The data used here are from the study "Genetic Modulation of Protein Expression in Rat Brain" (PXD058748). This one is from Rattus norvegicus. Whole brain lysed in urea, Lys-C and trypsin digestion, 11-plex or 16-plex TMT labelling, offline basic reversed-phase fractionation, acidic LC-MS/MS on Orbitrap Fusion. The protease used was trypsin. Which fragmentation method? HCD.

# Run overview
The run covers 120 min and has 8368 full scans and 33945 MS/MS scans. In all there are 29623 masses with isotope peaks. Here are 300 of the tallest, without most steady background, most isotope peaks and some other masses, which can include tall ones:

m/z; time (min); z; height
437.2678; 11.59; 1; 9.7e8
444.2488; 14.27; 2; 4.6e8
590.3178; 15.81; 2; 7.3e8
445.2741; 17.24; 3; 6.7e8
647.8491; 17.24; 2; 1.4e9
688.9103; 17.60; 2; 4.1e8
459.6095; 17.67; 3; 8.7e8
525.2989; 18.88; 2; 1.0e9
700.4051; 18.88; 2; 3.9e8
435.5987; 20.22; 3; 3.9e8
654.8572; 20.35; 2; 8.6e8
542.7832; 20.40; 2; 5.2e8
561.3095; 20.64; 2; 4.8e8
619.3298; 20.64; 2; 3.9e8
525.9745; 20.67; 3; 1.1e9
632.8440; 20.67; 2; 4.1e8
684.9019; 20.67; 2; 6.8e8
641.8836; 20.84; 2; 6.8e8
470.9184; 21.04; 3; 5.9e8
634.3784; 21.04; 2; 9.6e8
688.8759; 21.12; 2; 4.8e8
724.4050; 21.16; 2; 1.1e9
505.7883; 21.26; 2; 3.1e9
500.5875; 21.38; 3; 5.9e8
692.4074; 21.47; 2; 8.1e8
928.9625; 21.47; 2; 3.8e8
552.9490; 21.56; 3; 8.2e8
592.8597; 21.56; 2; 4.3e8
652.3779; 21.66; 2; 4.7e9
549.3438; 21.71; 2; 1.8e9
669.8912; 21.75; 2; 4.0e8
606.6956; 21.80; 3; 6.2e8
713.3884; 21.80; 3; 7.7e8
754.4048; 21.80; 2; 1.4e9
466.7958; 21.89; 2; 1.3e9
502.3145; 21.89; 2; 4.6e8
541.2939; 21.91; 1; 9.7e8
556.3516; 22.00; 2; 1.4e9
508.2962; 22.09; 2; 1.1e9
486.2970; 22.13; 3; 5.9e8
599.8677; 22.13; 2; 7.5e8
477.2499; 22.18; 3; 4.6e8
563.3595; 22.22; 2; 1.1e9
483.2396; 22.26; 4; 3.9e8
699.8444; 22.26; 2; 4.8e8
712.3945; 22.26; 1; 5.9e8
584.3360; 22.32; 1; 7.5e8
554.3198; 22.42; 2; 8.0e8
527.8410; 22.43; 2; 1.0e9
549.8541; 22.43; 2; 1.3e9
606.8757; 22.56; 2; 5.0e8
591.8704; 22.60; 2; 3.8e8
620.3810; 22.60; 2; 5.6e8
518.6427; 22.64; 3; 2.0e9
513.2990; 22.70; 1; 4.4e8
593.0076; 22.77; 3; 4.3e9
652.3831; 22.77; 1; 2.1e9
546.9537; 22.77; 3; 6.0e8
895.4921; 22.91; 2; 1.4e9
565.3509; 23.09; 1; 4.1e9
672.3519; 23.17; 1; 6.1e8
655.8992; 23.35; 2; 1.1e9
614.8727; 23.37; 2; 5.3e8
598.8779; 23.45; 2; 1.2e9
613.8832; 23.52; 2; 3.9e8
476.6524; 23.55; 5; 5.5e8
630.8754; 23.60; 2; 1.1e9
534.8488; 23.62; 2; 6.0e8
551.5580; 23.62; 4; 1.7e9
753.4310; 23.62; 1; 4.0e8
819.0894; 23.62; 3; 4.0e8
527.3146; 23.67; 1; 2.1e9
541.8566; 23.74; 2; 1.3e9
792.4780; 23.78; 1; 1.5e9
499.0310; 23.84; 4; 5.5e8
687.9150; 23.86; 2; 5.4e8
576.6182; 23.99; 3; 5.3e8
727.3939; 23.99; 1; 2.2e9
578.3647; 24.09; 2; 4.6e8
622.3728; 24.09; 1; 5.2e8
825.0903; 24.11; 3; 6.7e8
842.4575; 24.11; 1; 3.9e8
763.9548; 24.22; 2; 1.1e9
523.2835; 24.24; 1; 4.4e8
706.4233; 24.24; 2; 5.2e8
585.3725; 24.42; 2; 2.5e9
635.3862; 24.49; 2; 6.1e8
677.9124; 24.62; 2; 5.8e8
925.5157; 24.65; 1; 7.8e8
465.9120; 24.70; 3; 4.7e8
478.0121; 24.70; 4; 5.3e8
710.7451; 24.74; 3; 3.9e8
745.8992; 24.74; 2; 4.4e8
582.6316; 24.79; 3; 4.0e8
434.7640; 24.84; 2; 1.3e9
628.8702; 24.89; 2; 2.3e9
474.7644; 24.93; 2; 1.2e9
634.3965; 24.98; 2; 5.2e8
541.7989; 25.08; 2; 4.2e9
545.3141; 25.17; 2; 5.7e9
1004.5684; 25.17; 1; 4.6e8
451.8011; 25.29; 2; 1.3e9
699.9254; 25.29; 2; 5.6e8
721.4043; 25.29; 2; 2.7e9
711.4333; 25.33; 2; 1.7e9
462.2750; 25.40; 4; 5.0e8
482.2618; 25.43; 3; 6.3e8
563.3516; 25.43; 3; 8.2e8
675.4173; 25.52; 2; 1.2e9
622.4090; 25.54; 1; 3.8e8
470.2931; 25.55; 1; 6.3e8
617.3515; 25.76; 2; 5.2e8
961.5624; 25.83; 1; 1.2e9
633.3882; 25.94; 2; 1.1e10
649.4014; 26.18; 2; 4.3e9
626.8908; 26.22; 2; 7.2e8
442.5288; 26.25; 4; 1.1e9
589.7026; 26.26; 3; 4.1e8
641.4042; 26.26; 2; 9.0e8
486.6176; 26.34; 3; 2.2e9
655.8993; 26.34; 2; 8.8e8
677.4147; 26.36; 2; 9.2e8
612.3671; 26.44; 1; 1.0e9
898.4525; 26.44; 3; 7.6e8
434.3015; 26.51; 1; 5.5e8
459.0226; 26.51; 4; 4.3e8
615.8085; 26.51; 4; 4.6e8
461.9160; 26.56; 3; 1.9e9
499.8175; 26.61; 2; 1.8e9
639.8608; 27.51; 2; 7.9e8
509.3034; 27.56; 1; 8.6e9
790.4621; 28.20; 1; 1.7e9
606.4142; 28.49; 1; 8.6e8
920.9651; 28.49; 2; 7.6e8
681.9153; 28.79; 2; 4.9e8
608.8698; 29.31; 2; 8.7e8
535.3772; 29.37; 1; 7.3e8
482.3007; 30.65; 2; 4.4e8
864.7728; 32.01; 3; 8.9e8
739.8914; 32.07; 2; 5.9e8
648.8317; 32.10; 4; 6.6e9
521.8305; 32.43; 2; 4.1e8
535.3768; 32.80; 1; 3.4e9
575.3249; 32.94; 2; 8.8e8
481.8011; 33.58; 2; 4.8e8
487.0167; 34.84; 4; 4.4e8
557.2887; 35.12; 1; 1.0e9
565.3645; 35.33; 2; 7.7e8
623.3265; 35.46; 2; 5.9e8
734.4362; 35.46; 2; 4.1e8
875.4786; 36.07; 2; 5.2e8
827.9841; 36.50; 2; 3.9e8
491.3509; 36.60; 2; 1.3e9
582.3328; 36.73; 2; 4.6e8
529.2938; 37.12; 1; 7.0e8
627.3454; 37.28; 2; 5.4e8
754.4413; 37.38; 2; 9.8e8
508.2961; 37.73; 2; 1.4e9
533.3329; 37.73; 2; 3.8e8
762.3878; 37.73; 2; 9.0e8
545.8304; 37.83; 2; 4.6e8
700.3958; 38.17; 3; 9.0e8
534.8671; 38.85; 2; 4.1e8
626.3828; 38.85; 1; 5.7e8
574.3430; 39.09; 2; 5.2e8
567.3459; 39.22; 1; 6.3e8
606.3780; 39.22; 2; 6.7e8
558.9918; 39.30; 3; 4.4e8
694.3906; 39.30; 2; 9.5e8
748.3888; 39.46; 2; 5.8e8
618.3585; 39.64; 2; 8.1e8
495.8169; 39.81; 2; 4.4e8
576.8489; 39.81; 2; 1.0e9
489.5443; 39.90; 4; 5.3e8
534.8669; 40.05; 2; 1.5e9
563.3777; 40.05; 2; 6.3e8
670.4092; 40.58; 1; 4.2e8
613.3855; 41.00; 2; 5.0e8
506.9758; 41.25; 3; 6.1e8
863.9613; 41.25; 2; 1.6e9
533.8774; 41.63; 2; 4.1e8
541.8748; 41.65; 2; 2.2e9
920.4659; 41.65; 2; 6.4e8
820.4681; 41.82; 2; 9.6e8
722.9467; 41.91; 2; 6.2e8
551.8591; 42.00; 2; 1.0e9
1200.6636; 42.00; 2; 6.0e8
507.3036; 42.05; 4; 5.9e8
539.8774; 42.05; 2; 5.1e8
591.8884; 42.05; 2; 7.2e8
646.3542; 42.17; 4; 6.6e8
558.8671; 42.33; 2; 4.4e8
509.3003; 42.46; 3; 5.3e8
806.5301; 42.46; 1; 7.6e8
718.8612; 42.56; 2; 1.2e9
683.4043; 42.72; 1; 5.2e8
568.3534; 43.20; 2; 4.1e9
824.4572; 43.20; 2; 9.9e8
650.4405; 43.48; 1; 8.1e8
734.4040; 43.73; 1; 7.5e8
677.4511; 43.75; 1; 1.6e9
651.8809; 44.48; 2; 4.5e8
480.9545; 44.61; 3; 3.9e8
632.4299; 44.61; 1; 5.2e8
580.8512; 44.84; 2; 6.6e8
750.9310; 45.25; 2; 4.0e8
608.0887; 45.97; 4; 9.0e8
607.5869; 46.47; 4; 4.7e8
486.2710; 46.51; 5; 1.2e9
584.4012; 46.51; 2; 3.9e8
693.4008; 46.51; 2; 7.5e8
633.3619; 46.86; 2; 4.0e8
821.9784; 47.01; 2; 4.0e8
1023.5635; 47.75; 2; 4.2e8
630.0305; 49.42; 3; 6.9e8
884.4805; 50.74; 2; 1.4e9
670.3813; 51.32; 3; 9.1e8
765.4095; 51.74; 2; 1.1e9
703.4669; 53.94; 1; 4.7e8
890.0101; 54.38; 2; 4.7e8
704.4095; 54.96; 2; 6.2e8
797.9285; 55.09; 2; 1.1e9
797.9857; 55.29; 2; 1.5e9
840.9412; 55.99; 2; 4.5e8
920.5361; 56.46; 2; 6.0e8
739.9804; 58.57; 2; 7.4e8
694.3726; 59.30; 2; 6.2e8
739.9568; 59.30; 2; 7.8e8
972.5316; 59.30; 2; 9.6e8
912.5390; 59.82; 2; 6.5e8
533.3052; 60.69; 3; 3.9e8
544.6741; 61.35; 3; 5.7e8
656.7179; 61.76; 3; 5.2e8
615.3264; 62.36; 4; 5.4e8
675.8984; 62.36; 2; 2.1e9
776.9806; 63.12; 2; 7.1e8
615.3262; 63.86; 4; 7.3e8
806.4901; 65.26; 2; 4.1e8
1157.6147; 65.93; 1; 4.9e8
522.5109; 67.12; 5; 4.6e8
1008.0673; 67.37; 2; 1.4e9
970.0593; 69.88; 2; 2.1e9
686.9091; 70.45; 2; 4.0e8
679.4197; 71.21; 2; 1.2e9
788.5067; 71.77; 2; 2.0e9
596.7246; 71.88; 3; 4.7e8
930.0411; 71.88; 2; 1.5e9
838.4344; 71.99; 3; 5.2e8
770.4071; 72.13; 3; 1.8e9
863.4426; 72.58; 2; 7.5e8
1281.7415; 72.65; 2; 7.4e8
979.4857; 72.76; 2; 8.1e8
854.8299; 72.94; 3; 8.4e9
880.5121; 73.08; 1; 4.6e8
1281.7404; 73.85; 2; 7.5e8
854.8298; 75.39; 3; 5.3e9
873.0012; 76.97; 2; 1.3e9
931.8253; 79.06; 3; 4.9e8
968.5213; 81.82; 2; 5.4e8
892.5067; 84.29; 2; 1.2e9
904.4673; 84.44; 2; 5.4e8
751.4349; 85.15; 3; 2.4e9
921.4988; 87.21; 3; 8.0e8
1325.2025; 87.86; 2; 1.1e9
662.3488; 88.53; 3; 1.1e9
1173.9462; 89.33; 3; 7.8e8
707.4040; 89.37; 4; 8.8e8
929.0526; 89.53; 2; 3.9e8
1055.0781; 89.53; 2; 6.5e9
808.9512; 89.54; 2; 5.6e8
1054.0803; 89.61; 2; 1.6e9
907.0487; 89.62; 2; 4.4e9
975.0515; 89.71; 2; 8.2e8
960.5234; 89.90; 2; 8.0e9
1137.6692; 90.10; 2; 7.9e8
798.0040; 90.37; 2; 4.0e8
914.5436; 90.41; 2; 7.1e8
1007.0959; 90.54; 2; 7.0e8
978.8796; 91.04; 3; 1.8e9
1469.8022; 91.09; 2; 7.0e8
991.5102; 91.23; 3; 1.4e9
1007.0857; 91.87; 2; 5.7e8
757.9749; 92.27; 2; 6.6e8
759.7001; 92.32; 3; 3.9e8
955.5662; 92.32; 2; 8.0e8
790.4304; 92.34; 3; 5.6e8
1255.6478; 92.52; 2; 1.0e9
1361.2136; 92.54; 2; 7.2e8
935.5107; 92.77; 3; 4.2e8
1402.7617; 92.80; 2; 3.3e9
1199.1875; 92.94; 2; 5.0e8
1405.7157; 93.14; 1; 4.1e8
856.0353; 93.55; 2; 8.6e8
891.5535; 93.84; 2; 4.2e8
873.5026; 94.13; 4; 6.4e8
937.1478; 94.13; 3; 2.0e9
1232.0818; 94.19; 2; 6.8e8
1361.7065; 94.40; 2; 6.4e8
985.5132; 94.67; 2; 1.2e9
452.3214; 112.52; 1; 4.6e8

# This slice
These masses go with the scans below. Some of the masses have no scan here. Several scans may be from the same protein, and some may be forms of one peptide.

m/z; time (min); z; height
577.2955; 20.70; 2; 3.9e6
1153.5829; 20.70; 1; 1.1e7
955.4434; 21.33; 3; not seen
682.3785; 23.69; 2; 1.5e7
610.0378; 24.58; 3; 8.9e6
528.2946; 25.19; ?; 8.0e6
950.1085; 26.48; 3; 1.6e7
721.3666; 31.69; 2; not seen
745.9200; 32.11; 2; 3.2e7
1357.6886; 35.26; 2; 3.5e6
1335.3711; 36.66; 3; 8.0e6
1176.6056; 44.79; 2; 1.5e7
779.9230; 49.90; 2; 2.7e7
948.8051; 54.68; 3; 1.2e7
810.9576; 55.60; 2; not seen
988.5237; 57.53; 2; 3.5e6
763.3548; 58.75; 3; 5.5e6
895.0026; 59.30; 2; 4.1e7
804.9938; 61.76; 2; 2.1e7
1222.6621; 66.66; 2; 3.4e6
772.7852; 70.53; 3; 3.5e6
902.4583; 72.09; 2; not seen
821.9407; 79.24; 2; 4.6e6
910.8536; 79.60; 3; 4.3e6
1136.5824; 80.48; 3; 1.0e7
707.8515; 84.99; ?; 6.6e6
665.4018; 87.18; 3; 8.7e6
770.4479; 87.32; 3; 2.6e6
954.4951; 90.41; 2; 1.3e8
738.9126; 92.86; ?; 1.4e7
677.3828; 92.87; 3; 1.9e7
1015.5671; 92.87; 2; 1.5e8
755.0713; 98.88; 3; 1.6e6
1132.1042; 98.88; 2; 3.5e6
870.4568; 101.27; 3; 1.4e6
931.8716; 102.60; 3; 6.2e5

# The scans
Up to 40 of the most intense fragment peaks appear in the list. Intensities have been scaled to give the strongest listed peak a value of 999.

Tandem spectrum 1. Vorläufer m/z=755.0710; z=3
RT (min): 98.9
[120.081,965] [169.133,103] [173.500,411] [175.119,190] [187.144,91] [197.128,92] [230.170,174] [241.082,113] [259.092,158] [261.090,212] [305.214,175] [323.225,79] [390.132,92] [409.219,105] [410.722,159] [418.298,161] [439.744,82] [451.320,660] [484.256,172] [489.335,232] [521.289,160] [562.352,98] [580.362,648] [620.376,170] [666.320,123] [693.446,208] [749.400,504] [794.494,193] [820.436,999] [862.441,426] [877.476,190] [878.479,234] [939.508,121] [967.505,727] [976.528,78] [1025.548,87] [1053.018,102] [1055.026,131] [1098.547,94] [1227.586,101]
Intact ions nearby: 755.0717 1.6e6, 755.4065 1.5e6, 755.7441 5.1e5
Top candidate: [TMTpro]-SELDAFMEELTLEK[TMTpro]
Certainty: 99%
Peaks accounted for: 120.081 imm. F; 241.082 internal-EE-H2O; 259.092 internal-EE; 261.090 internal-ME; 305.214 cleaved tag; 390.132 internal-MEE; 451.320 y1; 521.289 b2; 562.352 y2-H2O; 580.362 y2; 693.446 y3; 749.400 b4; 794.494 y4; 820.436 b5; 939.508 a6; 967.505 b6; 1098.547 b7; 1227.586 b8

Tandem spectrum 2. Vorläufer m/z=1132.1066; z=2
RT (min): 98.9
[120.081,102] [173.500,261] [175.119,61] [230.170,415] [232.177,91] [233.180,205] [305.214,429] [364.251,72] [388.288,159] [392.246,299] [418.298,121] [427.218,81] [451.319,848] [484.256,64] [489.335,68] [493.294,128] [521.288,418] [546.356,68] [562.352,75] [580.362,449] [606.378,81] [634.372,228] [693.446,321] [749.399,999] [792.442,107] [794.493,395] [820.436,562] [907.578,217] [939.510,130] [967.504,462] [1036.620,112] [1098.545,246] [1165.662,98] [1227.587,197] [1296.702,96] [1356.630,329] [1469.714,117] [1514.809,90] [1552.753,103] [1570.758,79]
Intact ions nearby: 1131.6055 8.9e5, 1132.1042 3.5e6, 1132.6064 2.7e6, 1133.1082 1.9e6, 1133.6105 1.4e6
Same neutral mass as scan 1, at another charge and at about the same time. The peaks in common include scan 1's b5, b6, b7, b8, y1, y2, y3 and y4.
Top candidate: [TMTpro]-SELDAFMEELTLEK[TMTpro]
Certainty: 99%
Peaks accounted for: 120.081 imm. F; 305.214 cleaved tag; 364.251 a1; 392.246 b1; 451.319 y1; 493.294 a2; 521.288 b2; 562.352 y2-H2O; 580.362 y2; 606.378 a3; 634.372 b3; 693.446 y3; 749.399 b4; 792.442 a5; 794.493 y4; 820.436 b5; 907.578 y5; 939.510 a6; 967.504 b6; 1036.620 y6; 1098.545 b7; 1165.662 y7; 1227.587 b8; 1296.702 y8; 1356.630 b9; 1469.714 b10; 1514.809 y10; 1552.753 b11-H2O; 1570.758 b11

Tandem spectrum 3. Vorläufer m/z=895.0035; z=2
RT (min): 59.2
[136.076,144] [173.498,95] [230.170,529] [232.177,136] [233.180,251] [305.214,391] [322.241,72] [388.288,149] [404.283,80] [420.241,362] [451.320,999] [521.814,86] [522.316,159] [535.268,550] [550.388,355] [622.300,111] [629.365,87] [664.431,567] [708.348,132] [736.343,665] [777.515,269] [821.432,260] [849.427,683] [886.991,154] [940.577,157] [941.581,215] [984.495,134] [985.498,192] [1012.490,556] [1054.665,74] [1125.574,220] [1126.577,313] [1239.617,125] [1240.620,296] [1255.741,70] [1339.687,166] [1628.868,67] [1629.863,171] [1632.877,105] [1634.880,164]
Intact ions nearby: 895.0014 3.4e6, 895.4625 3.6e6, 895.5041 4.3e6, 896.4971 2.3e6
Top candidate: [TMTpro]-DDSNLYINVK[TMTpro]
Certainty: 99%
Peaks accounted for: 136.076 imm. Y; 305.214 cleaved tag; 420.241 b1; 451.320 y1; 535.268 b2; 550.388 y2; 622.300 b3; 664.431 y3; 708.348 a4; 736.343 b4; 777.515 y4; 821.432 a5; 849.427 b5; 940.577 y5; 984.495 a6; 1012.490 b6; 1125.574 b7; 1239.617 b8

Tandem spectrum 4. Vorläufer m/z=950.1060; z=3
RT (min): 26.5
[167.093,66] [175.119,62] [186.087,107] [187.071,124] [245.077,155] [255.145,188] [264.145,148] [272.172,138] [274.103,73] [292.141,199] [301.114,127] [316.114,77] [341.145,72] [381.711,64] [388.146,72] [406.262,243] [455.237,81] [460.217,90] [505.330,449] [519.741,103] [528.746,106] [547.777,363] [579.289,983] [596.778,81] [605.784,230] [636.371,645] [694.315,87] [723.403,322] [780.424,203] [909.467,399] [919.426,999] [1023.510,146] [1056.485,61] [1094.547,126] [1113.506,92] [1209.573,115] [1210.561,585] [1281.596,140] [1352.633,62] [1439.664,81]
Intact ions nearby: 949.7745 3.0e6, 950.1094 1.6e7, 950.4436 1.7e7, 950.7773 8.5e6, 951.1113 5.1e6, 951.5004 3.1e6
Top candidate: [TMTpro]-TVMSGENADEASAAPGHPQDGSYPR
Certainty: 99%
Peaks accounted for: 175.119 y1; 186.087 internal-NA; 187.071 internal-GE; 245.077 internal-DE; 255.145 y2-NH3; 272.172 y2; 274.103 internal-SGE; 292.141 internal-PGH; 301.114 internal-GEN; 316.114 internal-ADE; 341.145 internal-PQD; 388.146 internal-SGEN; 406.262 b1; 460.217 y8++; 505.330 b2; 519.741 y9-H2O++; 528.746 y9++; 579.289 y5; 596.778 y11-H2O++; 605.784 y11++; 636.371 b3; 694.315 y6; 723.403 b4; 780.424 b5; 909.467 b6; 919.426 y8; 1023.510 b7; 1056.485 y9; 1094.547 b8; 1113.506 y10; 1209.573 b9; 1210.561 y11; 1281.596 y12; 1352.633 y13; 1439.664 y14

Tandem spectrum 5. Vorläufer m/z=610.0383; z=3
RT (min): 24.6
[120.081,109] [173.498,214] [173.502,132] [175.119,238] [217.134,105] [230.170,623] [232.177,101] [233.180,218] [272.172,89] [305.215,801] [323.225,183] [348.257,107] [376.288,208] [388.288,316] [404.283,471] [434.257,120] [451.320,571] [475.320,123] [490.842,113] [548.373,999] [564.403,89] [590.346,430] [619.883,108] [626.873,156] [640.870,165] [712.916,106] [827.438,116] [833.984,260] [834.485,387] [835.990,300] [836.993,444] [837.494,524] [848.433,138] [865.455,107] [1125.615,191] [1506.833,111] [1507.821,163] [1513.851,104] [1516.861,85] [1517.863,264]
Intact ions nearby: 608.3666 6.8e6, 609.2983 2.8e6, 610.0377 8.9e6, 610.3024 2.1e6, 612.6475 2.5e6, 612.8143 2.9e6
Top candidate: [TMTpro]-VADEEK[TMTpro]PK[TMTpro]
Certainty: 99%
Peaks accounted for: 305.215 cleaved tag; 376.288 a1; 404.283 b1; 451.320 y1; 475.320 b2; 490.842 y3++; 548.373 y2; 590.346 b3; 619.883 y5++; 640.870 b6++; 712.916 y7++; 848.433 b5

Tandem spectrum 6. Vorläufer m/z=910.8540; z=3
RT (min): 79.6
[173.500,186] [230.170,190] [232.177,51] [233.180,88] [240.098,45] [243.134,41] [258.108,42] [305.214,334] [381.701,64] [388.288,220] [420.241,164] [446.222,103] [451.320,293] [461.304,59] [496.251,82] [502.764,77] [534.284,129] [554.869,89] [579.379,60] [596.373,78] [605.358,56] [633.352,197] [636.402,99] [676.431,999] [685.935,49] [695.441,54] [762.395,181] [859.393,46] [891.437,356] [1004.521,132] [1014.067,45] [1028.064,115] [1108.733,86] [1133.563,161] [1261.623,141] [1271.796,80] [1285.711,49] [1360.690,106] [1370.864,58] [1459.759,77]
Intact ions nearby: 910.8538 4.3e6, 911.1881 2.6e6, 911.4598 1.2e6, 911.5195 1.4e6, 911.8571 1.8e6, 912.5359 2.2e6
Top candidate: [TMTpro]-DNVEELEQVVYK[TMTpro]PQK[TMTpro]
Certainty: 99%
Peaks accounted for: 240.098 internal-EQ-H2O; 243.134 internal-EL; 258.108 internal-EQ; 305.214 cleaved tag; 420.241 b1; 451.320 y1; 534.284 b2; 554.869 y4++; 579.379 y2; 596.373 internal-YK[TMTpro]; 605.358 a3; 633.352 b3; 636.402 y5++; 676.431 y3; 685.935 y6++; 695.441 internal-VYK[TMTpro]; 762.395 b4; 891.437 b5; 1004.521 b6; 1028.064 b12++; 1108.733 y4; 1133.563 b7; 1261.623 b8; 1271.796 y5; 1360.690 b9; 1370.864 y6; 1459.759 b10

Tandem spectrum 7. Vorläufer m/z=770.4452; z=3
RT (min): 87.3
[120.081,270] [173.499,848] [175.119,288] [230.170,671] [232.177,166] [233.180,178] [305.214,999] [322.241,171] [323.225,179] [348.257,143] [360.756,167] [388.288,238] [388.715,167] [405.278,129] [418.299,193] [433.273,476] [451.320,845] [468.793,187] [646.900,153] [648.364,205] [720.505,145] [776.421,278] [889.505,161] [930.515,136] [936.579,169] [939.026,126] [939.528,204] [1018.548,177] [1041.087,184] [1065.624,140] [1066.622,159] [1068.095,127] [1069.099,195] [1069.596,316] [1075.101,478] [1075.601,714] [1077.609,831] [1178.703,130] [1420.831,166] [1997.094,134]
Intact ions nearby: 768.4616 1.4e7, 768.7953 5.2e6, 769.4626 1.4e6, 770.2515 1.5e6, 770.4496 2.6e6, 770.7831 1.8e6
Top candidate: [TMTpro]-QSQQLELLESELRK[TMTpro]
Certainty: 99%
Peaks accounted for: 305.214 cleaved tag; 360.756 y3++; 405.278 a1; 433.273 b1; 451.320 y1; 468.793 y5++; 648.364 b3; 720.505 y3; 776.421 b4; 889.505 b5; 930.515 y13-NH3++; 936.579 y5; 1018.548 b6; 1065.624 y6; 1066.622 y6 isotope; 1178.703 y7; 1420.831 y9

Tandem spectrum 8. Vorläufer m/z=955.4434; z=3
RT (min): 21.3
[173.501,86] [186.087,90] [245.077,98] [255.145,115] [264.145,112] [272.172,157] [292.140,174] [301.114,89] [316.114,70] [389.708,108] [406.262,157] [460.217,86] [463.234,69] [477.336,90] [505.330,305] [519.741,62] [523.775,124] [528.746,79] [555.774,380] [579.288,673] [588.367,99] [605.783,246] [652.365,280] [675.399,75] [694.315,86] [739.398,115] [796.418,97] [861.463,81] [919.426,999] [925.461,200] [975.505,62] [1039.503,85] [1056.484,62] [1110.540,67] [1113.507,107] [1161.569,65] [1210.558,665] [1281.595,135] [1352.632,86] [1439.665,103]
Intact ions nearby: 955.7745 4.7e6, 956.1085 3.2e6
Relative to scan 4, this peptide measures about 16.01 Da heavier. Shared peaks include that scan's y9, y9++, y10, y11, y11++, y12, y13 and y14. Moved by the same mass: that scan's b4 to 739.398, b5 to 796.418, b6 to 925.461, b7 to 1039.503, b8 to 1110.540.
Top candidate: [TMTpro]-TVM[Oxidation]SGENADEASAAPGHPQDGSYPR
Certainty: 99%
Peaks accounted for: 186.087 internal-NA; 245.077 internal-DE; 255.145 y2-NH3; 272.172 y2; 292.140 internal-PGH; 301.114 internal-GEN; 316.114 internal-ADE; 406.262 b1; 460.217 y8++; 477.336 a2; 505.330 b2; 519.741 y9-H2O++; 528.746 y9++; 579.288 y5; 588.367 b3-CH4SO; 605.783 y11++; 652.365 b3; 675.399 b4-CH4SO; 694.315 y6; 739.398 b4; 796.418 b5; 861.463 b6-CH4SO; 919.426 y8; 925.461 b6; 975.505 b7-CH4SO; 1039.503 b7; 1056.484 y9; 1110.540 b8; 1113.507 y10; 1161.569 b9-CH4SO; 1210.558 y11; 1281.595 y12; 1352.632 y13; 1439.665 y14

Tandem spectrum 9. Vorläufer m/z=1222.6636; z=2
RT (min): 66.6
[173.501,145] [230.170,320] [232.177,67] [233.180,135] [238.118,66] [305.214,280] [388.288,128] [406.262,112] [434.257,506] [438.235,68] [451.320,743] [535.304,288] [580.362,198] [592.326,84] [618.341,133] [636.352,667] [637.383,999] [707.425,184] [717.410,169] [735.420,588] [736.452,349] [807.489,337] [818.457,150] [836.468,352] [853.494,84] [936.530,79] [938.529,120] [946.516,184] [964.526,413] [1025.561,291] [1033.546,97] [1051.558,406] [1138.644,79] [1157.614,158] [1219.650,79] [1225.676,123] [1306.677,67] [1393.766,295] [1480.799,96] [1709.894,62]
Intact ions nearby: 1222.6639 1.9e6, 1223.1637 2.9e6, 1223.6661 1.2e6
Top candidate: [TMTpro]-ETTVTQSPASLSMAVGEK[TMTpro]
Certainty: 99%
Peaks accounted for: 305.214 cleaved tag; 406.262 a1; 434.257 b1; 451.320 y1; 535.304 b2; 580.362 y2; 618.341 b3-H2O; 636.352 b3; 637.383 y3; 707.425 a4; 717.410 b4-H2O; 735.420 b4; 736.452 y4; 807.489 y5; 818.457 b5-H2O; 836.468 b5; 936.530 a6; 938.529 y6; 946.516 b6-H2O; 964.526 b6; 1025.561 y7; 1033.546 b7-H2O; 1051.558 b7; 1138.644 y8; 1219.650 b9; 1225.676 y9; 1306.677 b10; 1393.766 y11; 1480.799 y12; 1709.894 y14

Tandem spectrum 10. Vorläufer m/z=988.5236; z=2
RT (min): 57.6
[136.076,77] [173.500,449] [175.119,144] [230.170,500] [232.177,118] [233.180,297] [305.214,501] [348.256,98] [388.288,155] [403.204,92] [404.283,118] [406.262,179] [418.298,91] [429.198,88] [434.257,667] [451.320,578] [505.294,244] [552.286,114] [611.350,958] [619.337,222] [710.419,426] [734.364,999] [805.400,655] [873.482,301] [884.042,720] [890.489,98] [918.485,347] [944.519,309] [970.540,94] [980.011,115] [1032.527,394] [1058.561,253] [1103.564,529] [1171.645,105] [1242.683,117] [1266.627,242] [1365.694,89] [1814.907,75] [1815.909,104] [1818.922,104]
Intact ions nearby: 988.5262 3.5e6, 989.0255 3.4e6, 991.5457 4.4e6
Top candidate: [TMTpro]-EANDALNAYVC[Carbamidomethyl]K[TMTpro]
Certainty: 99%
Peaks accounted for: 136.076 imm. Y; 305.214 cleaved tag; 406.262 a1; 434.257 b1; 451.320 y1; 505.294 b2; 611.350 y2; 619.337 b3; 710.419 y3; 734.364 b4; 805.400 b5; 873.482 y4; 890.489 a6; 918.485 b6; 944.519 y5; 980.011 prec-NH3++; 1032.527 b7; 1058.561 y6; 1103.564 b8; 1171.645 y7; 1242.683 y8; 1266.627 b9; 1365.694 b10

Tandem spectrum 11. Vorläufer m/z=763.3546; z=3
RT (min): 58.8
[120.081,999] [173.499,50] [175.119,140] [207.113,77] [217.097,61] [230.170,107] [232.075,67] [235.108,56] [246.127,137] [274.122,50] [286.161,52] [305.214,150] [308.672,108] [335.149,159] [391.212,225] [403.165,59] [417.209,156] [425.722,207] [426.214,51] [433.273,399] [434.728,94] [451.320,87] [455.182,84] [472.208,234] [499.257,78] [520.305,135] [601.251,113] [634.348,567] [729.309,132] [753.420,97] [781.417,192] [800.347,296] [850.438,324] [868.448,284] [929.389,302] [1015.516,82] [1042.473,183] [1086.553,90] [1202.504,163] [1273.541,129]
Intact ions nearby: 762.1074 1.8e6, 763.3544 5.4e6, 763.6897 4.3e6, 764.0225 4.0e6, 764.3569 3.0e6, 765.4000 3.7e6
Top candidate: [TMTpro]-QSNFSFAC[Carbamidomethyl]LEAQEHC[Carbamidomethyl]R
Certainty: 99%
Peaks accounted for: 120.081 imm. F; 175.119 y1; 207.113 internal-FS-CO; 217.097 internal-FS-H2O; 232.075 internal-AC[Carbamidomethyl]; 235.108 internal-FS; 246.127 internal-C[Carbamidomethyl]L-CO; 274.122 internal-C[Carbamidomethyl]L; 305.214 cleaved tag; 335.149 y2; 403.165 internal-C[Carbamidomethyl]LE; 433.273 b1; 455.182 y3-NH3; 472.208 y3; 520.305 b2; 601.251 y4; 634.348 b3; 729.309 y5; 753.420 a4; 781.417 b4; 800.347 y6; 850.438 b5-H2O; 868.448 b5; 929.389 y7; 1015.516 b6; 1042.473 y8; 1086.553 b7; 1202.504 y9; 1273.541 y10

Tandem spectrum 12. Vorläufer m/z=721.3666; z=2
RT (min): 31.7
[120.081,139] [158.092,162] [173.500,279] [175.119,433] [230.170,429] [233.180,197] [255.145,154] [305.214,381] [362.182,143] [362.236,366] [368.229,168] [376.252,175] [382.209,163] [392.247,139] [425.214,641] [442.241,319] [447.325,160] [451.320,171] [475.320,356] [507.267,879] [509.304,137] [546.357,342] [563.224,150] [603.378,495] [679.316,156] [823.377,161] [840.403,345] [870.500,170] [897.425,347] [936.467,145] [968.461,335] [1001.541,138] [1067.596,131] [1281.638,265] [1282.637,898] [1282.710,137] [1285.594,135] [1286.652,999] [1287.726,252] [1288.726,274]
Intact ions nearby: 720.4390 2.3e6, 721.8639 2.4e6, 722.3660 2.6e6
Top candidate: [TMTpro]-SIEEGDGAFGR
Certainty: 90%
Peaks accounted for: 120.081 imm. F; 158.092 y1-NH3; 175.119 y1; 305.214 cleaved tag; 362.182 y3-NH3; 392.247 b1; 507.267 y5; 679.316 y7

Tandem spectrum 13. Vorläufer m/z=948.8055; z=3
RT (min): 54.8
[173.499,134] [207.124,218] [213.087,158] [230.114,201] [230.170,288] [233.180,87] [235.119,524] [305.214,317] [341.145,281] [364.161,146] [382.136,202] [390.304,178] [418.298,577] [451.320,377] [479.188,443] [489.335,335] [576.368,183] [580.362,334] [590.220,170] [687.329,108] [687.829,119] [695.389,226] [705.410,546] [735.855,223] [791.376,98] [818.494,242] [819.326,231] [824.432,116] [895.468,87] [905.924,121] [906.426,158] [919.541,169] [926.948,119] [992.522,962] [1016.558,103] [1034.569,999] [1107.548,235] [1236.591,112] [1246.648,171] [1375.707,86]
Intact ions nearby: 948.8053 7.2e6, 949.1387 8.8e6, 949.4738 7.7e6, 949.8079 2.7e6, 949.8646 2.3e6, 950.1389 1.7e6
Top candidate: [TMTpro]-LASELTDPDQPHEDPAEDEK[TMTpro]
Certainty: 99%
Peaks accounted for: 207.124 internal-PH-CO; 213.087 internal-DP; 235.119 internal-PH; 305.214 cleaved tag; 341.145 internal-PDQ; 364.161 internal-PHE; 382.136 internal-HED; 390.304 a1; 418.298 b1; 451.320 y1; 479.188 internal-PHED; 489.335 b2; 576.368 b3; 580.362 y2; 687.329 y9++; 687.829 y9++ isotope; 695.389 y3; 705.410 b4; 735.855 y10++; 791.376 y11-NH3++; 818.494 b5; 824.432 y4; 895.468 y5; 905.924 y13++; 906.426 y13++ isotope; 919.541 b6; 926.948 b14++; 992.522 y6; 1016.558 b7-H2O; 1034.569 b7; 1107.548 y7; 1236.591 y8; 1246.648 b9

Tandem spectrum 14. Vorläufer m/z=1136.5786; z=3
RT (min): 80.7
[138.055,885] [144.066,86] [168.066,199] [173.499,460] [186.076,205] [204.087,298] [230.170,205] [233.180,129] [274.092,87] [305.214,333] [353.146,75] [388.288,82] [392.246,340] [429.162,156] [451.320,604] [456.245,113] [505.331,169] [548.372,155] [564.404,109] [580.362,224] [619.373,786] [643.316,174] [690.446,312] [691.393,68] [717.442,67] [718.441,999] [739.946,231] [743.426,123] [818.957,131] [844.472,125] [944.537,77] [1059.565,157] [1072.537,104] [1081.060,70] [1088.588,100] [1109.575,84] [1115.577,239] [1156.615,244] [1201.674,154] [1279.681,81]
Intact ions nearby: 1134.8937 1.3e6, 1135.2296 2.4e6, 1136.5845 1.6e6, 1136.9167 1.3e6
Top candidate: [TMTpro]-SINVPESGLPSEDFTNM[Oxidation]LPSQTYEK[TMTpro]
Certainty: 99%
Peaks accounted for: 305.214 cleaved tag; 392.246 b1; 429.162 internal-PSED; 451.320 y1; 505.331 b2; 580.362 y2; 619.373 b3; 690.446 a4; 718.441 b4; 743.426 y3; 844.472 y4; 944.537 b6; 1059.565 y6; 1088.588 b8; 1156.615 y7; 1201.674 b9

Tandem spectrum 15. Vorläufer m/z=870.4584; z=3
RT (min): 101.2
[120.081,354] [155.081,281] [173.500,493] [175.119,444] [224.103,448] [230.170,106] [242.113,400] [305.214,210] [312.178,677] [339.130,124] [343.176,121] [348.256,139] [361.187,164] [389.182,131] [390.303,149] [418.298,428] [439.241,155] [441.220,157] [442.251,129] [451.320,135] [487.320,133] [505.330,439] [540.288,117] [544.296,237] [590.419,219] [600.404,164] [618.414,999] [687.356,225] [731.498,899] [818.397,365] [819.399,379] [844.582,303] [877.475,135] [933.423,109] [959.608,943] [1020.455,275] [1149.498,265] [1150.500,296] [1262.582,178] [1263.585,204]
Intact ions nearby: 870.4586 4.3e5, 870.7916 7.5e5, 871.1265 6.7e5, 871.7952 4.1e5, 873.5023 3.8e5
Top candidate: [TMTpro]-ISLLLDPGSFLESDMFVEHR
Certainty: 99%
Peaks accounted for: 120.081 imm. F; 155.081 internal-PG; 175.119 y1; 224.103 internal-PGS-H2O; 242.113 internal-PGS; 305.214 cleaved tag; 312.178 y2; 389.182 internal-PGSF; 390.303 a1; 418.298 b1; 441.220 y3; 487.320 b2-H2O; 505.330 b2; 540.288 y4; 590.419 a3; 600.404 b3-H2O; 618.414 b3; 687.356 y5; 731.498 b4; 818.397 y6; 819.399 y6 isotope; 844.582 b5; 933.423 y7; 959.608 b6; 1020.455 y8; 1149.498 y9; 1150.500 y9 isotope; 1262.582 y10; 1263.585 y10 isotope

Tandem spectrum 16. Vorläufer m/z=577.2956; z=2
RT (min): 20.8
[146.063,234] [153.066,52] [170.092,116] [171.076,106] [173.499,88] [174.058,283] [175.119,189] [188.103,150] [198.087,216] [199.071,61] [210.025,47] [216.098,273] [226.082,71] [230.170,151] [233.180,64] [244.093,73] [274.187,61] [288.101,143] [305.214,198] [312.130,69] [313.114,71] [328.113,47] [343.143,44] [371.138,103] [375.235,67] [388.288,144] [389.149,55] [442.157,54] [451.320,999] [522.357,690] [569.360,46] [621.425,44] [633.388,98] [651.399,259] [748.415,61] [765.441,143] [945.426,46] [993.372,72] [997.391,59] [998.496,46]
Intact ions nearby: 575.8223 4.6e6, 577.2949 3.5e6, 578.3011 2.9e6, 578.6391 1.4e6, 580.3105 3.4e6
Top candidate: [Acetyl]-MNTNEAK[TMTpro]
Certainty: 99%
Peaks accounted for: 146.063 a1; 174.058 b1; 188.103 internal-NT-CO; 198.087 internal-NT-H2O; 216.098 internal-NT; 226.082 internal-NE-H2O; 244.093 internal-NE; 288.101 b2; 305.214 cleaved tag; 371.138 b3-H2O; 389.149 b3; 451.320 y1; 522.357 y2; 633.388 y3-H2O; 651.399 y3; 748.415 y4-NH3; 765.441 y4

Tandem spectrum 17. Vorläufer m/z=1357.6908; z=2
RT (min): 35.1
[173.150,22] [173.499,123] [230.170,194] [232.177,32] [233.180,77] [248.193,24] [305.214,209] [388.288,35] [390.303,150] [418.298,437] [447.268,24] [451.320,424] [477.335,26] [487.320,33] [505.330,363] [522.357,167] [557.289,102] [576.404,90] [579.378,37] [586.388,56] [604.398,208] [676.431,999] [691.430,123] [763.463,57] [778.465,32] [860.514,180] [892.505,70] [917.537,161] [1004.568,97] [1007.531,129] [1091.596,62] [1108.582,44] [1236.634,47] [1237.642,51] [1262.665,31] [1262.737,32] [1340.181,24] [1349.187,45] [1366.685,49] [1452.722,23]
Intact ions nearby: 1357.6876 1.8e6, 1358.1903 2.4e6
Top candidate: [TMTpro]-LSVSSNDTQESGNSSGPSPGAK[TMTpro]
Certainty: 99%
Peaks accounted for: 305.214 cleaved tag; 390.303 a1; 418.298 b1; 451.320 y1; 477.335 a2; 487.320 b2-H2O; 505.330 b2; 522.357 y2; 576.404 a3; 579.378 y3; 586.388 b3-H2O; 604.398 b3; 676.431 y4; 691.430 b4; 763.463 y5; 778.465 b5; 860.514 y6; 892.505 b6; 917.537 y7; 1004.568 y8; 1007.531 b7; 1091.596 y9; 1108.582 b8; 1236.634 b9; 1237.642 b9 isotope; 1262.665 y11; 1349.187 prec-NH3++; 1452.722 b11

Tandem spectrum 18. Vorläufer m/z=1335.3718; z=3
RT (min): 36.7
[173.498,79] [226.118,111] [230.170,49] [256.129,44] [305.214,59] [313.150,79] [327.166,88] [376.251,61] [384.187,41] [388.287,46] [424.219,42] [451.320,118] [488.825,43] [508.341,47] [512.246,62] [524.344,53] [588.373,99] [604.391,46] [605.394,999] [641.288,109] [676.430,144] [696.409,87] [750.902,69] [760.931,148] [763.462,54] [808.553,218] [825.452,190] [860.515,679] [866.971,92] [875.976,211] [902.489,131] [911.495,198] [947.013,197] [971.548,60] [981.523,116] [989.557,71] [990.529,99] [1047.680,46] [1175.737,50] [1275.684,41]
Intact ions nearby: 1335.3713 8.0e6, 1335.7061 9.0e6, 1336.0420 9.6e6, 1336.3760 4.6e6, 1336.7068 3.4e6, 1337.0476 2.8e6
Top candidate: [TMTpro]-AK[TMTpro]PAAQSEEETAASPAASPTPQSAQEPSAPGK[TMTpro]
Certainty: 99%
Peaks accounted for: 226.118 internal-PQ; 256.129 internal-ASP; 305.214 cleaved tag; 313.150 internal-PQS; 327.166 internal-TPQ; 376.251 b1; 384.187 internal-PQSA; 424.219 internal-PTPQ; 451.320 y1; 488.825 b4++; 508.341 y2; 512.246 internal-PQSAQ; 524.344 b5++; 588.373 b6++; 605.394 y3; 641.288 internal-PQSAQE; 676.430 y4; 696.409 b8++; 750.902 y12++; 760.931 b9++; 763.462 y5; 808.553 b2; 825.452 b10++; 860.515 y6; 866.971 b11-H2O++; 875.976 b11++; 902.489 b12-H2O++; 911.495 b12++; 947.013 b13++; 971.548 y7-H2O; 981.523 b14-H2O++; 989.557 y7; 990.529 b14++; 1047.680 b5; 1175.737 b6; 1275.684 y10

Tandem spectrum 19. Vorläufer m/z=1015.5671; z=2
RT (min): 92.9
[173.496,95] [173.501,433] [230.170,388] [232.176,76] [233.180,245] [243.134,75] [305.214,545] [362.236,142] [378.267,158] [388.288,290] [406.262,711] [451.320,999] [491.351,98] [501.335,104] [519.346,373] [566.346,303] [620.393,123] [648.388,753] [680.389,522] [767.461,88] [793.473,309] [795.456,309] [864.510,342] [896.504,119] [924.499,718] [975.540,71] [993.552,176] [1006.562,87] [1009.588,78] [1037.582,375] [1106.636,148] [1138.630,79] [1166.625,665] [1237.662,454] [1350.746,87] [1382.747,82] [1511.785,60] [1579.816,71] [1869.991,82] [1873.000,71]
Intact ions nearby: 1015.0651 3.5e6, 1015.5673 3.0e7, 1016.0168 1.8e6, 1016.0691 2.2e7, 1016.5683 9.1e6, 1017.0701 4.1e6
Top candidate: [TMTpro]-TLEFELEALNDK[TMTpro]
Certainty: 99%
Peaks accounted for: 243.134 internal-LE; 305.214 cleaved tag; 378.267 a1; 406.262 b1; 451.320 y1; 491.351 a2; 501.335 b2-H2O; 519.346 b2; 566.346 y2; 620.393 a3; 648.388 b3; 680.389 y3; 767.461 a4; 793.473 y4; 795.456 b4; 864.510 y5; 896.504 a5; 924.499 b5; 975.540 y6-H2O; 993.552 y6; 1006.562 prec-H2O++; 1009.588 a6; 1037.582 b6; 1106.636 y7; 1138.630 a7; 1166.625 b7; 1237.662 b8; 1350.746 b9; 1382.747 y9; 1511.785 y10; 1579.816 b11

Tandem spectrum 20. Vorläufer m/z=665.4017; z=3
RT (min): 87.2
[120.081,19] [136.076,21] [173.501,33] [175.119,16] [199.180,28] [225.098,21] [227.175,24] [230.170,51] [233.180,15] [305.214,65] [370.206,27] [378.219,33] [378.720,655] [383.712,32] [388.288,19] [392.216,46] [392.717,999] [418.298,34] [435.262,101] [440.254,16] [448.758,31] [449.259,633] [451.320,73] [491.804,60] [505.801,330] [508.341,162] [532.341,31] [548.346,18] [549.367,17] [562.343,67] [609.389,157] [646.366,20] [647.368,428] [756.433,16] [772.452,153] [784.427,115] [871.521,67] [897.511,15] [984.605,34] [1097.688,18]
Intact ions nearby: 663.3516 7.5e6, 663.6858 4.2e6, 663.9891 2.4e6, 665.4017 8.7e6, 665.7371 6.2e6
Top candidate: [TMTpro]-INDHLLLVYTGK[TMTpro]
Certainty: 99%
Peaks accounted for: 136.076 imm. Y; 199.180 internal-LL-CO; 227.175 internal-LL; 305.214 cleaved tag; 378.219 y4-NH3++; 383.712 b4-H2O++; 392.717 b4++; 418.298 b1; 440.254 b5-H2O++; 449.259 b5++; 451.320 y1; 505.801 b6++; 508.341 y2; 532.341 b2; 562.343 b7++; 609.389 y3; 647.368 b3; 756.433 a4; 772.452 y4; 784.427 b4; 871.521 y5; 897.511 b5; 984.605 y6; 1097.688 y7

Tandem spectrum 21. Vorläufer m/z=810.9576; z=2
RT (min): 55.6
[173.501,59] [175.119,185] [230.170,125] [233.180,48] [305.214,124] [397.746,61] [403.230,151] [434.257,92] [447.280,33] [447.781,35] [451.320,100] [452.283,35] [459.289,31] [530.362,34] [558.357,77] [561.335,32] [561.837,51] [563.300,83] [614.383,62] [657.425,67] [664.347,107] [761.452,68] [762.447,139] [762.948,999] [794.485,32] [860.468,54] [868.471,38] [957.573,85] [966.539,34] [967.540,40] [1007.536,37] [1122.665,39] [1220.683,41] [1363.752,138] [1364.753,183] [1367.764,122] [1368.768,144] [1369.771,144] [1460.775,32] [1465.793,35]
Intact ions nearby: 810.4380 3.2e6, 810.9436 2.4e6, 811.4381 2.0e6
Top candidate: [TMTpro]-EETPVFYK[TMTpro]
Certainty: 99%
Peaks accounted for: 305.214 cleaved tag; 434.257 b1; 451.320 y1; 563.300 b2; 614.383 y2; 664.347 b3; 761.452 y3; 860.468 b5; 957.573 y5; 1007.536 b6

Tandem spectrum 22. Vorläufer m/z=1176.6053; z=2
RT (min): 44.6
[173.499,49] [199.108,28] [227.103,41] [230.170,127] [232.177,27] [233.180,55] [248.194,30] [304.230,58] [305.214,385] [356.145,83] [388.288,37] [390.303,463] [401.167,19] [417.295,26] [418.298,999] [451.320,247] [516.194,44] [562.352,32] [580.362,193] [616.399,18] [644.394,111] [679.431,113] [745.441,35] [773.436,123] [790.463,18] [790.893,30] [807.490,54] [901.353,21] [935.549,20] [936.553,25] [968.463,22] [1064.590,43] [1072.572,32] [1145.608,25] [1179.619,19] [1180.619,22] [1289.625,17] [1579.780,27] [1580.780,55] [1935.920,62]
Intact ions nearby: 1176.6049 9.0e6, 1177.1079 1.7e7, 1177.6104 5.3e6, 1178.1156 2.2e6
Top candidate: [TMTpro]-LPEEPSSEDEQQVEK[TMTpro]
Certainty: 99%
Peaks accounted for: 199.108 internal-PE-CO; 227.103 internal-PE; 305.214 cleaved tag; 356.145 internal-PEE; 390.303 a1; 401.167 internal-EPSS; 418.298 b1; 451.320 y1; 516.194 internal-PSSED; 562.352 y2-H2O; 580.362 y2; 616.399 a3; 644.394 b3; 679.431 y3; 745.441 a4; 773.436 b4; 790.463 y4-NH3; 807.490 y4; 935.549 y5; 1064.590 y6; 1179.619 y7; 1180.619 y7 isotope; 1579.780 y11

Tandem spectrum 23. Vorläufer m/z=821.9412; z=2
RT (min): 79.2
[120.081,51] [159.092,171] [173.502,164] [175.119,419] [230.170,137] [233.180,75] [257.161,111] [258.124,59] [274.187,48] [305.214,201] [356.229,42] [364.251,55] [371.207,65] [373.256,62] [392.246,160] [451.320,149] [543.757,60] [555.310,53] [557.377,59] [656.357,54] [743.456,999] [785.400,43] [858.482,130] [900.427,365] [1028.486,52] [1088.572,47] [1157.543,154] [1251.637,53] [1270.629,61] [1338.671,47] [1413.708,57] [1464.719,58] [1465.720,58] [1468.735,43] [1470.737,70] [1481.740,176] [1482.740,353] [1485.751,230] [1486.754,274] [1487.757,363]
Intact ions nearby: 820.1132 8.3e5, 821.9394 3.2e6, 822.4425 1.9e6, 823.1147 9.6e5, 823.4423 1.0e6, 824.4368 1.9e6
Top candidate: [TMTpro]-SYTEDWAIVVR
Certainty: 99%
Peaks accounted for: 159.092 imm. W; 175.119 y1; 257.161 y2-NH3; 258.124 internal-WA; 274.187 y2; 305.214 cleaved tag; 356.229 y3-NH3; 364.251 a1; 371.207 internal-WAI; 373.256 y3; 392.246 b1; 555.310 b2; 557.377 y5; 656.357 b3; 743.456 y6; 785.400 b4; 858.482 y7; 900.427 b5; 1088.572 y9; 1157.543 b7; 1251.637 y10; 1270.629 b8

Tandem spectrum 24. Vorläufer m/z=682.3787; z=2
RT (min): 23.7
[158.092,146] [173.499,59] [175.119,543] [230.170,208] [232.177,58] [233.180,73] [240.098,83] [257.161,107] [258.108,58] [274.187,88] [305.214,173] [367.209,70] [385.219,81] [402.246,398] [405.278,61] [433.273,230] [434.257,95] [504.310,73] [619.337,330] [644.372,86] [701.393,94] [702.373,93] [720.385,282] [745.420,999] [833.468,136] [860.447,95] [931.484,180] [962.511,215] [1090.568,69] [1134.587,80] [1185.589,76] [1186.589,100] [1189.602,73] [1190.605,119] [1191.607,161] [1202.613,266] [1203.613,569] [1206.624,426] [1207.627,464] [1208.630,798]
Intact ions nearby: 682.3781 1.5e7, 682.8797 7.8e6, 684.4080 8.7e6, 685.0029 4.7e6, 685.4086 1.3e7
Top candidate: [TMTpro]-QADTLEQVR
Certainty: 99%
Peaks accounted for: 158.092 y1-NH3; 175.119 y1; 240.098 internal-EQ-H2O; 257.161 y2-NH3; 258.108 internal-EQ; 274.187 y2; 305.214 cleaved tag; 385.219 y3-NH3; 402.246 y3; 405.278 a1; 433.273 b1; 504.310 b2; 619.337 b3; 644.372 y5; 702.373 b4-H2O; 720.385 b4; 745.420 y6; 833.468 b5; 860.447 y7; 931.484 y8; 962.511 b6; 1090.568 b7

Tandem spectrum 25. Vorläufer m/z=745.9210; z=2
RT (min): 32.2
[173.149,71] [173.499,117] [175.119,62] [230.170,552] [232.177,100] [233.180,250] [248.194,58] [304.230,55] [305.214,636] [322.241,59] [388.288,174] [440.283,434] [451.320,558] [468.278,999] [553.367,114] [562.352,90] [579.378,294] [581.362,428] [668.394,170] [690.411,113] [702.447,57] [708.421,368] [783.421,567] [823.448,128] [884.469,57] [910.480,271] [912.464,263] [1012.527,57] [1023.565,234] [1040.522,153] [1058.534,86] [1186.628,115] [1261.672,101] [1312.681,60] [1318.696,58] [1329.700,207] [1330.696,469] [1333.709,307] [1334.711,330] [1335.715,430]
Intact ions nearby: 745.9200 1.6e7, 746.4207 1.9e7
Top candidate: [TMTpro]-YLSDEQK[TMTpro]
Certainty: 99%
Peaks accounted for: 305.214 cleaved tag; 440.283 a1; 451.320 y1; 468.278 b1; 553.367 a2; 562.352 y2-NH3; 579.378 y2; 581.362 b2; 668.394 b3; 690.411 y3-H2O; 708.421 y3; 783.421 b4; 823.448 y4; 884.469 a5; 910.480 y5; 912.464 b5; 1012.527 a6; 1023.565 y6; 1040.522 b6

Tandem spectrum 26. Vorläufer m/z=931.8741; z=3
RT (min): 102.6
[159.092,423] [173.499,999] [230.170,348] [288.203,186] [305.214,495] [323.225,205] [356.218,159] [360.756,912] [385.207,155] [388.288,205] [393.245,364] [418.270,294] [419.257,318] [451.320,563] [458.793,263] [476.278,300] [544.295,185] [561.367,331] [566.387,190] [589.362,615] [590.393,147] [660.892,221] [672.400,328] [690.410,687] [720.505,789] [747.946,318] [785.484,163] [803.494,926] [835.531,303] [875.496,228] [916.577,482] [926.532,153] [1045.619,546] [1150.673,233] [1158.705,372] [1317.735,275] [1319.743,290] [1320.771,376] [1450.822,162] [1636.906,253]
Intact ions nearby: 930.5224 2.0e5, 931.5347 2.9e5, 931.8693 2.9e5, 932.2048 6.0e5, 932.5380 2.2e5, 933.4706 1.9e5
Top candidate: [TMTpro]-NGLTLIELWEGLTVDDIRK[TMTpro]
Certainty: 99%
Peaks accounted for: 159.092 imm. W; 305.214 cleaved tag; 356.218 internal-LIE; 360.756 y3++; 418.270 y4++; 419.257 b1; 451.320 y1; 476.278 b2; 561.367 a3; 589.362 b3; 590.393 y2-NH3; 660.892 y9++; 672.400 b4-H2O; 690.410 b4; 720.505 y3; 785.484 b5-H2O; 803.494 b5; 835.531 y4; 916.577 b6; 1045.619 b7; 1150.673 y7; 1158.705 b8; 1320.771 y9

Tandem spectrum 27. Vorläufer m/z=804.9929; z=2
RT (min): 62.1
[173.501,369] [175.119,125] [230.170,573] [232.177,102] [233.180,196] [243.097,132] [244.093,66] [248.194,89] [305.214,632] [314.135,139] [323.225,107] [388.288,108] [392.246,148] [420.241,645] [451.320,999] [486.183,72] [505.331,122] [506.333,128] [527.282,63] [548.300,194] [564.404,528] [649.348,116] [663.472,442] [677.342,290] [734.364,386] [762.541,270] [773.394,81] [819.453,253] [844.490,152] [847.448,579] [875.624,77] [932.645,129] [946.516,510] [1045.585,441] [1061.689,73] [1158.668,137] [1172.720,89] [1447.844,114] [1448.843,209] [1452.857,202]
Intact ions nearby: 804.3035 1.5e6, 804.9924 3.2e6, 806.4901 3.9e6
Top candidate: [TMTpro]-DQEGIVVLK[TMTpro]
Certainty: 99%
Peaks accounted for: 305.214 cleaved tag; 392.246 a1; 420.241 b1; 451.320 y1; 548.300 b2; 564.404 y2; 649.348 a3; 663.472 y3; 677.342 b3; 734.364 b4; 762.541 y4; 819.453 a5; 847.448 b5; 875.624 y5; 932.645 y6; 946.516 b6; 1045.585 b7; 1061.689 y7; 1158.668 b8; 1172.720 y8-NH3

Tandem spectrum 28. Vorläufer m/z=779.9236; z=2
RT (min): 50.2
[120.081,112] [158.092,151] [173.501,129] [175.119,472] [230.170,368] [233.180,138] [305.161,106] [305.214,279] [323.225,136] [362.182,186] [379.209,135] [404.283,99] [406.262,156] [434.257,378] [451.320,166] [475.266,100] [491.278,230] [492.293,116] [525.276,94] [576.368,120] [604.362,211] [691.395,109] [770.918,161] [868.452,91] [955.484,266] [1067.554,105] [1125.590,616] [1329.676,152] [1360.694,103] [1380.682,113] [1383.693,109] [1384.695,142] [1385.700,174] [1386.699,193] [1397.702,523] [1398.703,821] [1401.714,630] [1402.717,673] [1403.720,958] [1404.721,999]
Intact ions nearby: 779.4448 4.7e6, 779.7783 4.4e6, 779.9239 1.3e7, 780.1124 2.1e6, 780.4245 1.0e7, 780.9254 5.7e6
Top candidate: [TMTpro]-EGISSSTTLGFR
Certainty: 99%
Peaks accounted for: 120.081 imm. F; 158.092 y1-NH3; 175.119 y1; 305.161 y2-NH3; 305.214 cleaved tag; 362.182 y3-NH3; 379.209 y3; 406.262 a1; 434.257 b1; 475.266 y4-NH3; 491.278 b2; 492.293 y4; 576.368 a3; 604.362 b3; 691.395 b4; 770.918 prec-H2O++; 868.452 y8; 955.484 y9; 1067.554 b8; 1125.590 y11

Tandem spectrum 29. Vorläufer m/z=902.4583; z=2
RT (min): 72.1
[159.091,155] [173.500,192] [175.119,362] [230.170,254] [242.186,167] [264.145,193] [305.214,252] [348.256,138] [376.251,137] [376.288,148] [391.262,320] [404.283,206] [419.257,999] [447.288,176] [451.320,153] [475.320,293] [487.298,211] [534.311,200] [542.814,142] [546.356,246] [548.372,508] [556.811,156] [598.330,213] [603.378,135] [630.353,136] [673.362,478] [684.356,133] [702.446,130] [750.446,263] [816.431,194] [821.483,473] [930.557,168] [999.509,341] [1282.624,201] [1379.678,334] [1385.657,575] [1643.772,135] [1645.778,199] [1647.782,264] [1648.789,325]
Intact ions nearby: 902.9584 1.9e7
Top candidate: [TMTpro]-NPGGWWEGELQAR
Certainty: 99%
Peaks accounted for: 159.091 imm. W; 175.119 y1; 305.214 cleaved tag; 391.262 a1; 419.257 b1; 487.298 y4; 598.330 y5-H2O; 630.353 b4; 673.362 y6; 816.431 b5; 1385.657 y12

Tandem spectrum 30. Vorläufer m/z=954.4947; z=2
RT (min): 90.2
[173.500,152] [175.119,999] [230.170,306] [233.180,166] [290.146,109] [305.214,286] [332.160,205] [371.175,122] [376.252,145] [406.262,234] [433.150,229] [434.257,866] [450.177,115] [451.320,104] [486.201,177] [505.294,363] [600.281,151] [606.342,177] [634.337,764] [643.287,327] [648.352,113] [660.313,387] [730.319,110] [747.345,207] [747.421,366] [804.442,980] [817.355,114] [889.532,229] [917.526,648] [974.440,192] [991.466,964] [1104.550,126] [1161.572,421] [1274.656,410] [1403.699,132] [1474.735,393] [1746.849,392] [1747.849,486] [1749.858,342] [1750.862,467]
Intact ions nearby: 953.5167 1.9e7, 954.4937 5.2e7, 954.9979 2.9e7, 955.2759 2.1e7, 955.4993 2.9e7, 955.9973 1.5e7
Top candidate: [TMTpro]-EAELGLPFSPLC[Carbamidomethyl]DR
Certainty: 99%
Peaks accounted for: 175.119 y1; 290.146 y2; 305.214 cleaved tag; 332.160 internal-PFS; 371.175 internal-PLC[Carbamidomethyl]; 406.262 a1; 433.150 y3-NH3; 434.257 b1; 450.177 y3; 486.201 internal-PLC[Carbamidomethyl]D; 505.294 b2; 606.342 a3; 634.337 b3; 643.287 y5-NH3; 660.313 y5; 730.319 y6-NH3; 747.345 y6; 747.421 b4; 804.442 b5; 889.532 a6; 917.526 b6; 974.440 y8-NH3; 991.466 y8; 1104.550 y9; 1161.572 y10; 1274.656 y11; 1403.699 y12; 1474.735 y13

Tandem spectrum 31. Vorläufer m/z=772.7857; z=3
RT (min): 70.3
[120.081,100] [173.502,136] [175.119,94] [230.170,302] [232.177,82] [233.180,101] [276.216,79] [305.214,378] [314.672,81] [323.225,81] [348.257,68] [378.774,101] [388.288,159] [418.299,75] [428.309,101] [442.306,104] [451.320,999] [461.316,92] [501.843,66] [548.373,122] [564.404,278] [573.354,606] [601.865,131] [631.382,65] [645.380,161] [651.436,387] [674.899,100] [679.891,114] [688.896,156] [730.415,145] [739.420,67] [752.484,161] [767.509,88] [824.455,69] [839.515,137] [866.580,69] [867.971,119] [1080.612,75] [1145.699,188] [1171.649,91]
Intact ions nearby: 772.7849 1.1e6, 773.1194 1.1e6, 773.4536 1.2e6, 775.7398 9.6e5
Top candidate: [TMTpro]-RPLIVFDGSSTSTSIK[TMTpro]
Certainty: 99%
Peaks accounted for: 120.081 imm. F; 305.214 cleaved tag; 442.306 b5++; 451.320 y1; 461.316 b1; 564.404 y2; 573.354 b7++; 601.865 b8++; 645.380 b9++; 651.436 y3; 679.891 b10-H2O++; 688.896 b10++; 730.415 b11-H2O++; 739.420 b11++; 752.484 y4; 767.509 b4-NH3; 824.455 b13-H2O++; 839.515 y5; 866.580 b5-NH3; 867.971 b14-H2O++; 1145.699 b7; 1171.649 y9

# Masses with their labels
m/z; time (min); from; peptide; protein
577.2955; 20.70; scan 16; [Acetyl]-MNTNEAK[TMTpro]; Ak5
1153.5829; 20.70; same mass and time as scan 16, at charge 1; [Acetyl]-MNTNEAK[TMTpro]; Ak5
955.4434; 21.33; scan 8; [TMTpro]-TVM[Oxidation]SGENADEASAAPGHPQDGSYPR; Kcna1
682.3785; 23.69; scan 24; [TMTpro]-QADTLEQVR; Rabep2
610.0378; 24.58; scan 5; [TMTpro]-VADEEK[TMTpro]PK[TMTpro]; Ubr4
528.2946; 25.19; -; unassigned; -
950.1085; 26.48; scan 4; [TMTpro]-TVMSGENADEASAAPGHPQDGSYPR; Kcna1
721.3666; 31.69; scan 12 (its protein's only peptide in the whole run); [TMTpro]-SIEEGDGAFGR; Gigyf1 (rests on one peptide)
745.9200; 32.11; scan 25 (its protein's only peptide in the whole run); [TMTpro]-YLSDEQK[TMTpro]; Eif4g1 (rests on one peptide)
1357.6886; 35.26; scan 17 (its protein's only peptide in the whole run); [TMTpro]-LSVSSNDTQESGNSSGPSPGAK[TMTpro]; Arfgef1 (rests on one peptide)
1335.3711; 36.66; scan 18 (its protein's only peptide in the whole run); [TMTpro]-AK[TMTpro]PAAQSEEETAASPAASPTPQSAQEPSAPGK[TMTpro]; Eif3b (rests on one peptide)
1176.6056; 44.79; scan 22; [TMTpro]-LPEEPSSEDEQQVEK[TMTpro]; Itsn1
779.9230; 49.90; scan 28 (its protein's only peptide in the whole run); [TMTpro]-EGISSSTTLGFR; Itpka (rests on one peptide)
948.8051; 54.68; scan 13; [TMTpro]-LASELTDPDQPHEDPAEDEK[TMTpro]; Slc20a2
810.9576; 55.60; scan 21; [TMTpro]-EETPVFYK[TMTpro]; Plxnc1
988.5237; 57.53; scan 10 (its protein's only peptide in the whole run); [TMTpro]-EANDALNAYVC[Carbamidomethyl]K[TMTpro]; Ints3 (rests on one peptide)
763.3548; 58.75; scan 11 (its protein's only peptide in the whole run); [TMTpro]-QSNFSFAC[Carbamidomethyl]LEAQEHC[Carbamidomethyl]R; Mcat (rests on one peptide)
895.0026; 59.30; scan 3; [TMTpro]-DDSNLYINVK[TMTpro]; Mthfd1
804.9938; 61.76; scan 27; [TMTpro]-DQEGIVVLK[TMTpro]; Itsn1
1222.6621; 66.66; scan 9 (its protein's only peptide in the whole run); [TMTpro]-ETTVTQSPASLSMAVGEK[TMTpro]; Ig-like domain-containing protein (A0A8I6AQD7) (rests on one peptide)
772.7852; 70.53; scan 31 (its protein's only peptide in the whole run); [TMTpro]-RPLIVFDGSSTSTSIK[TMTpro]; Ashwin (Q5RJT0) (rests on one peptide)
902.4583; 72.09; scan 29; [TMTpro]-NPGGWWEGELQAR; Itsn1
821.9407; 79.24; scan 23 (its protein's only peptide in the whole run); [TMTpro]-SYTEDWAIVVR; Dock7 (rests on one peptide)
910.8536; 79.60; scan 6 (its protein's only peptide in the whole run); [TMTpro]-DNVEELEQVVYK[TMTpro]PQK[TMTpro]; Rig1 (rests on one peptide)
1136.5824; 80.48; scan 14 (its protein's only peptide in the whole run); [TMTpro]-SINVPESGLPSEDFTNM[Oxidation]LPSQTYEK[TMTpro]; Arhgef33 (rests on one peptide)
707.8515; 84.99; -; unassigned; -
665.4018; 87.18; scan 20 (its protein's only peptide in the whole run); [TMTpro]-INDHLLLVYTGK[TMTpro]; Fcsk (rests on one peptide)
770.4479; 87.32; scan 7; [TMTpro]-QSQQLELLESELRK[TMTpro]; Plxnc1
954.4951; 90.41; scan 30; [TMTpro]-EAELGLPFSPLC[Carbamidomethyl]DR; Pde1a (or a close relative)
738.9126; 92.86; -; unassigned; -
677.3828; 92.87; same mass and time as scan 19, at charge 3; [TMTpro]-TLEFELEALNDK[TMTpro]; Itsn1
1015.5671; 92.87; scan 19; [TMTpro]-TLEFELEALNDK[TMTpro]; Itsn1
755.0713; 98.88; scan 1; [TMTpro]-SELDAFMEELTLEK[TMTpro]; Zfp483
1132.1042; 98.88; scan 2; [TMTpro]-SELDAFMEELTLEK[TMTpro]; Zfp483
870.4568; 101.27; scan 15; [TMTpro]-ISLLLDPGSFLESDMFVEHR; Pccb
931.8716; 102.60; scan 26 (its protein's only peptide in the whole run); [TMTpro]-NGLTLIELWEGLTVDDIRK[TMTpro]; Oxct1 (rests on one peptide)

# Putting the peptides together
- Scans 7 and 21: 2 peptides of Plexin C1 (Plxnc1, A0A8I5ZKT8). These scans cover residues 606-613 and 1168-1181 of its 1759 residues.
- Scans 19, 22, 27 and 29: 4 peptides of Intersectin-1 (Itsn1, Q9WVE9). These scans cover residues 329-343, 463-471, 476-487 and 1099-1111 of its 1713 residues.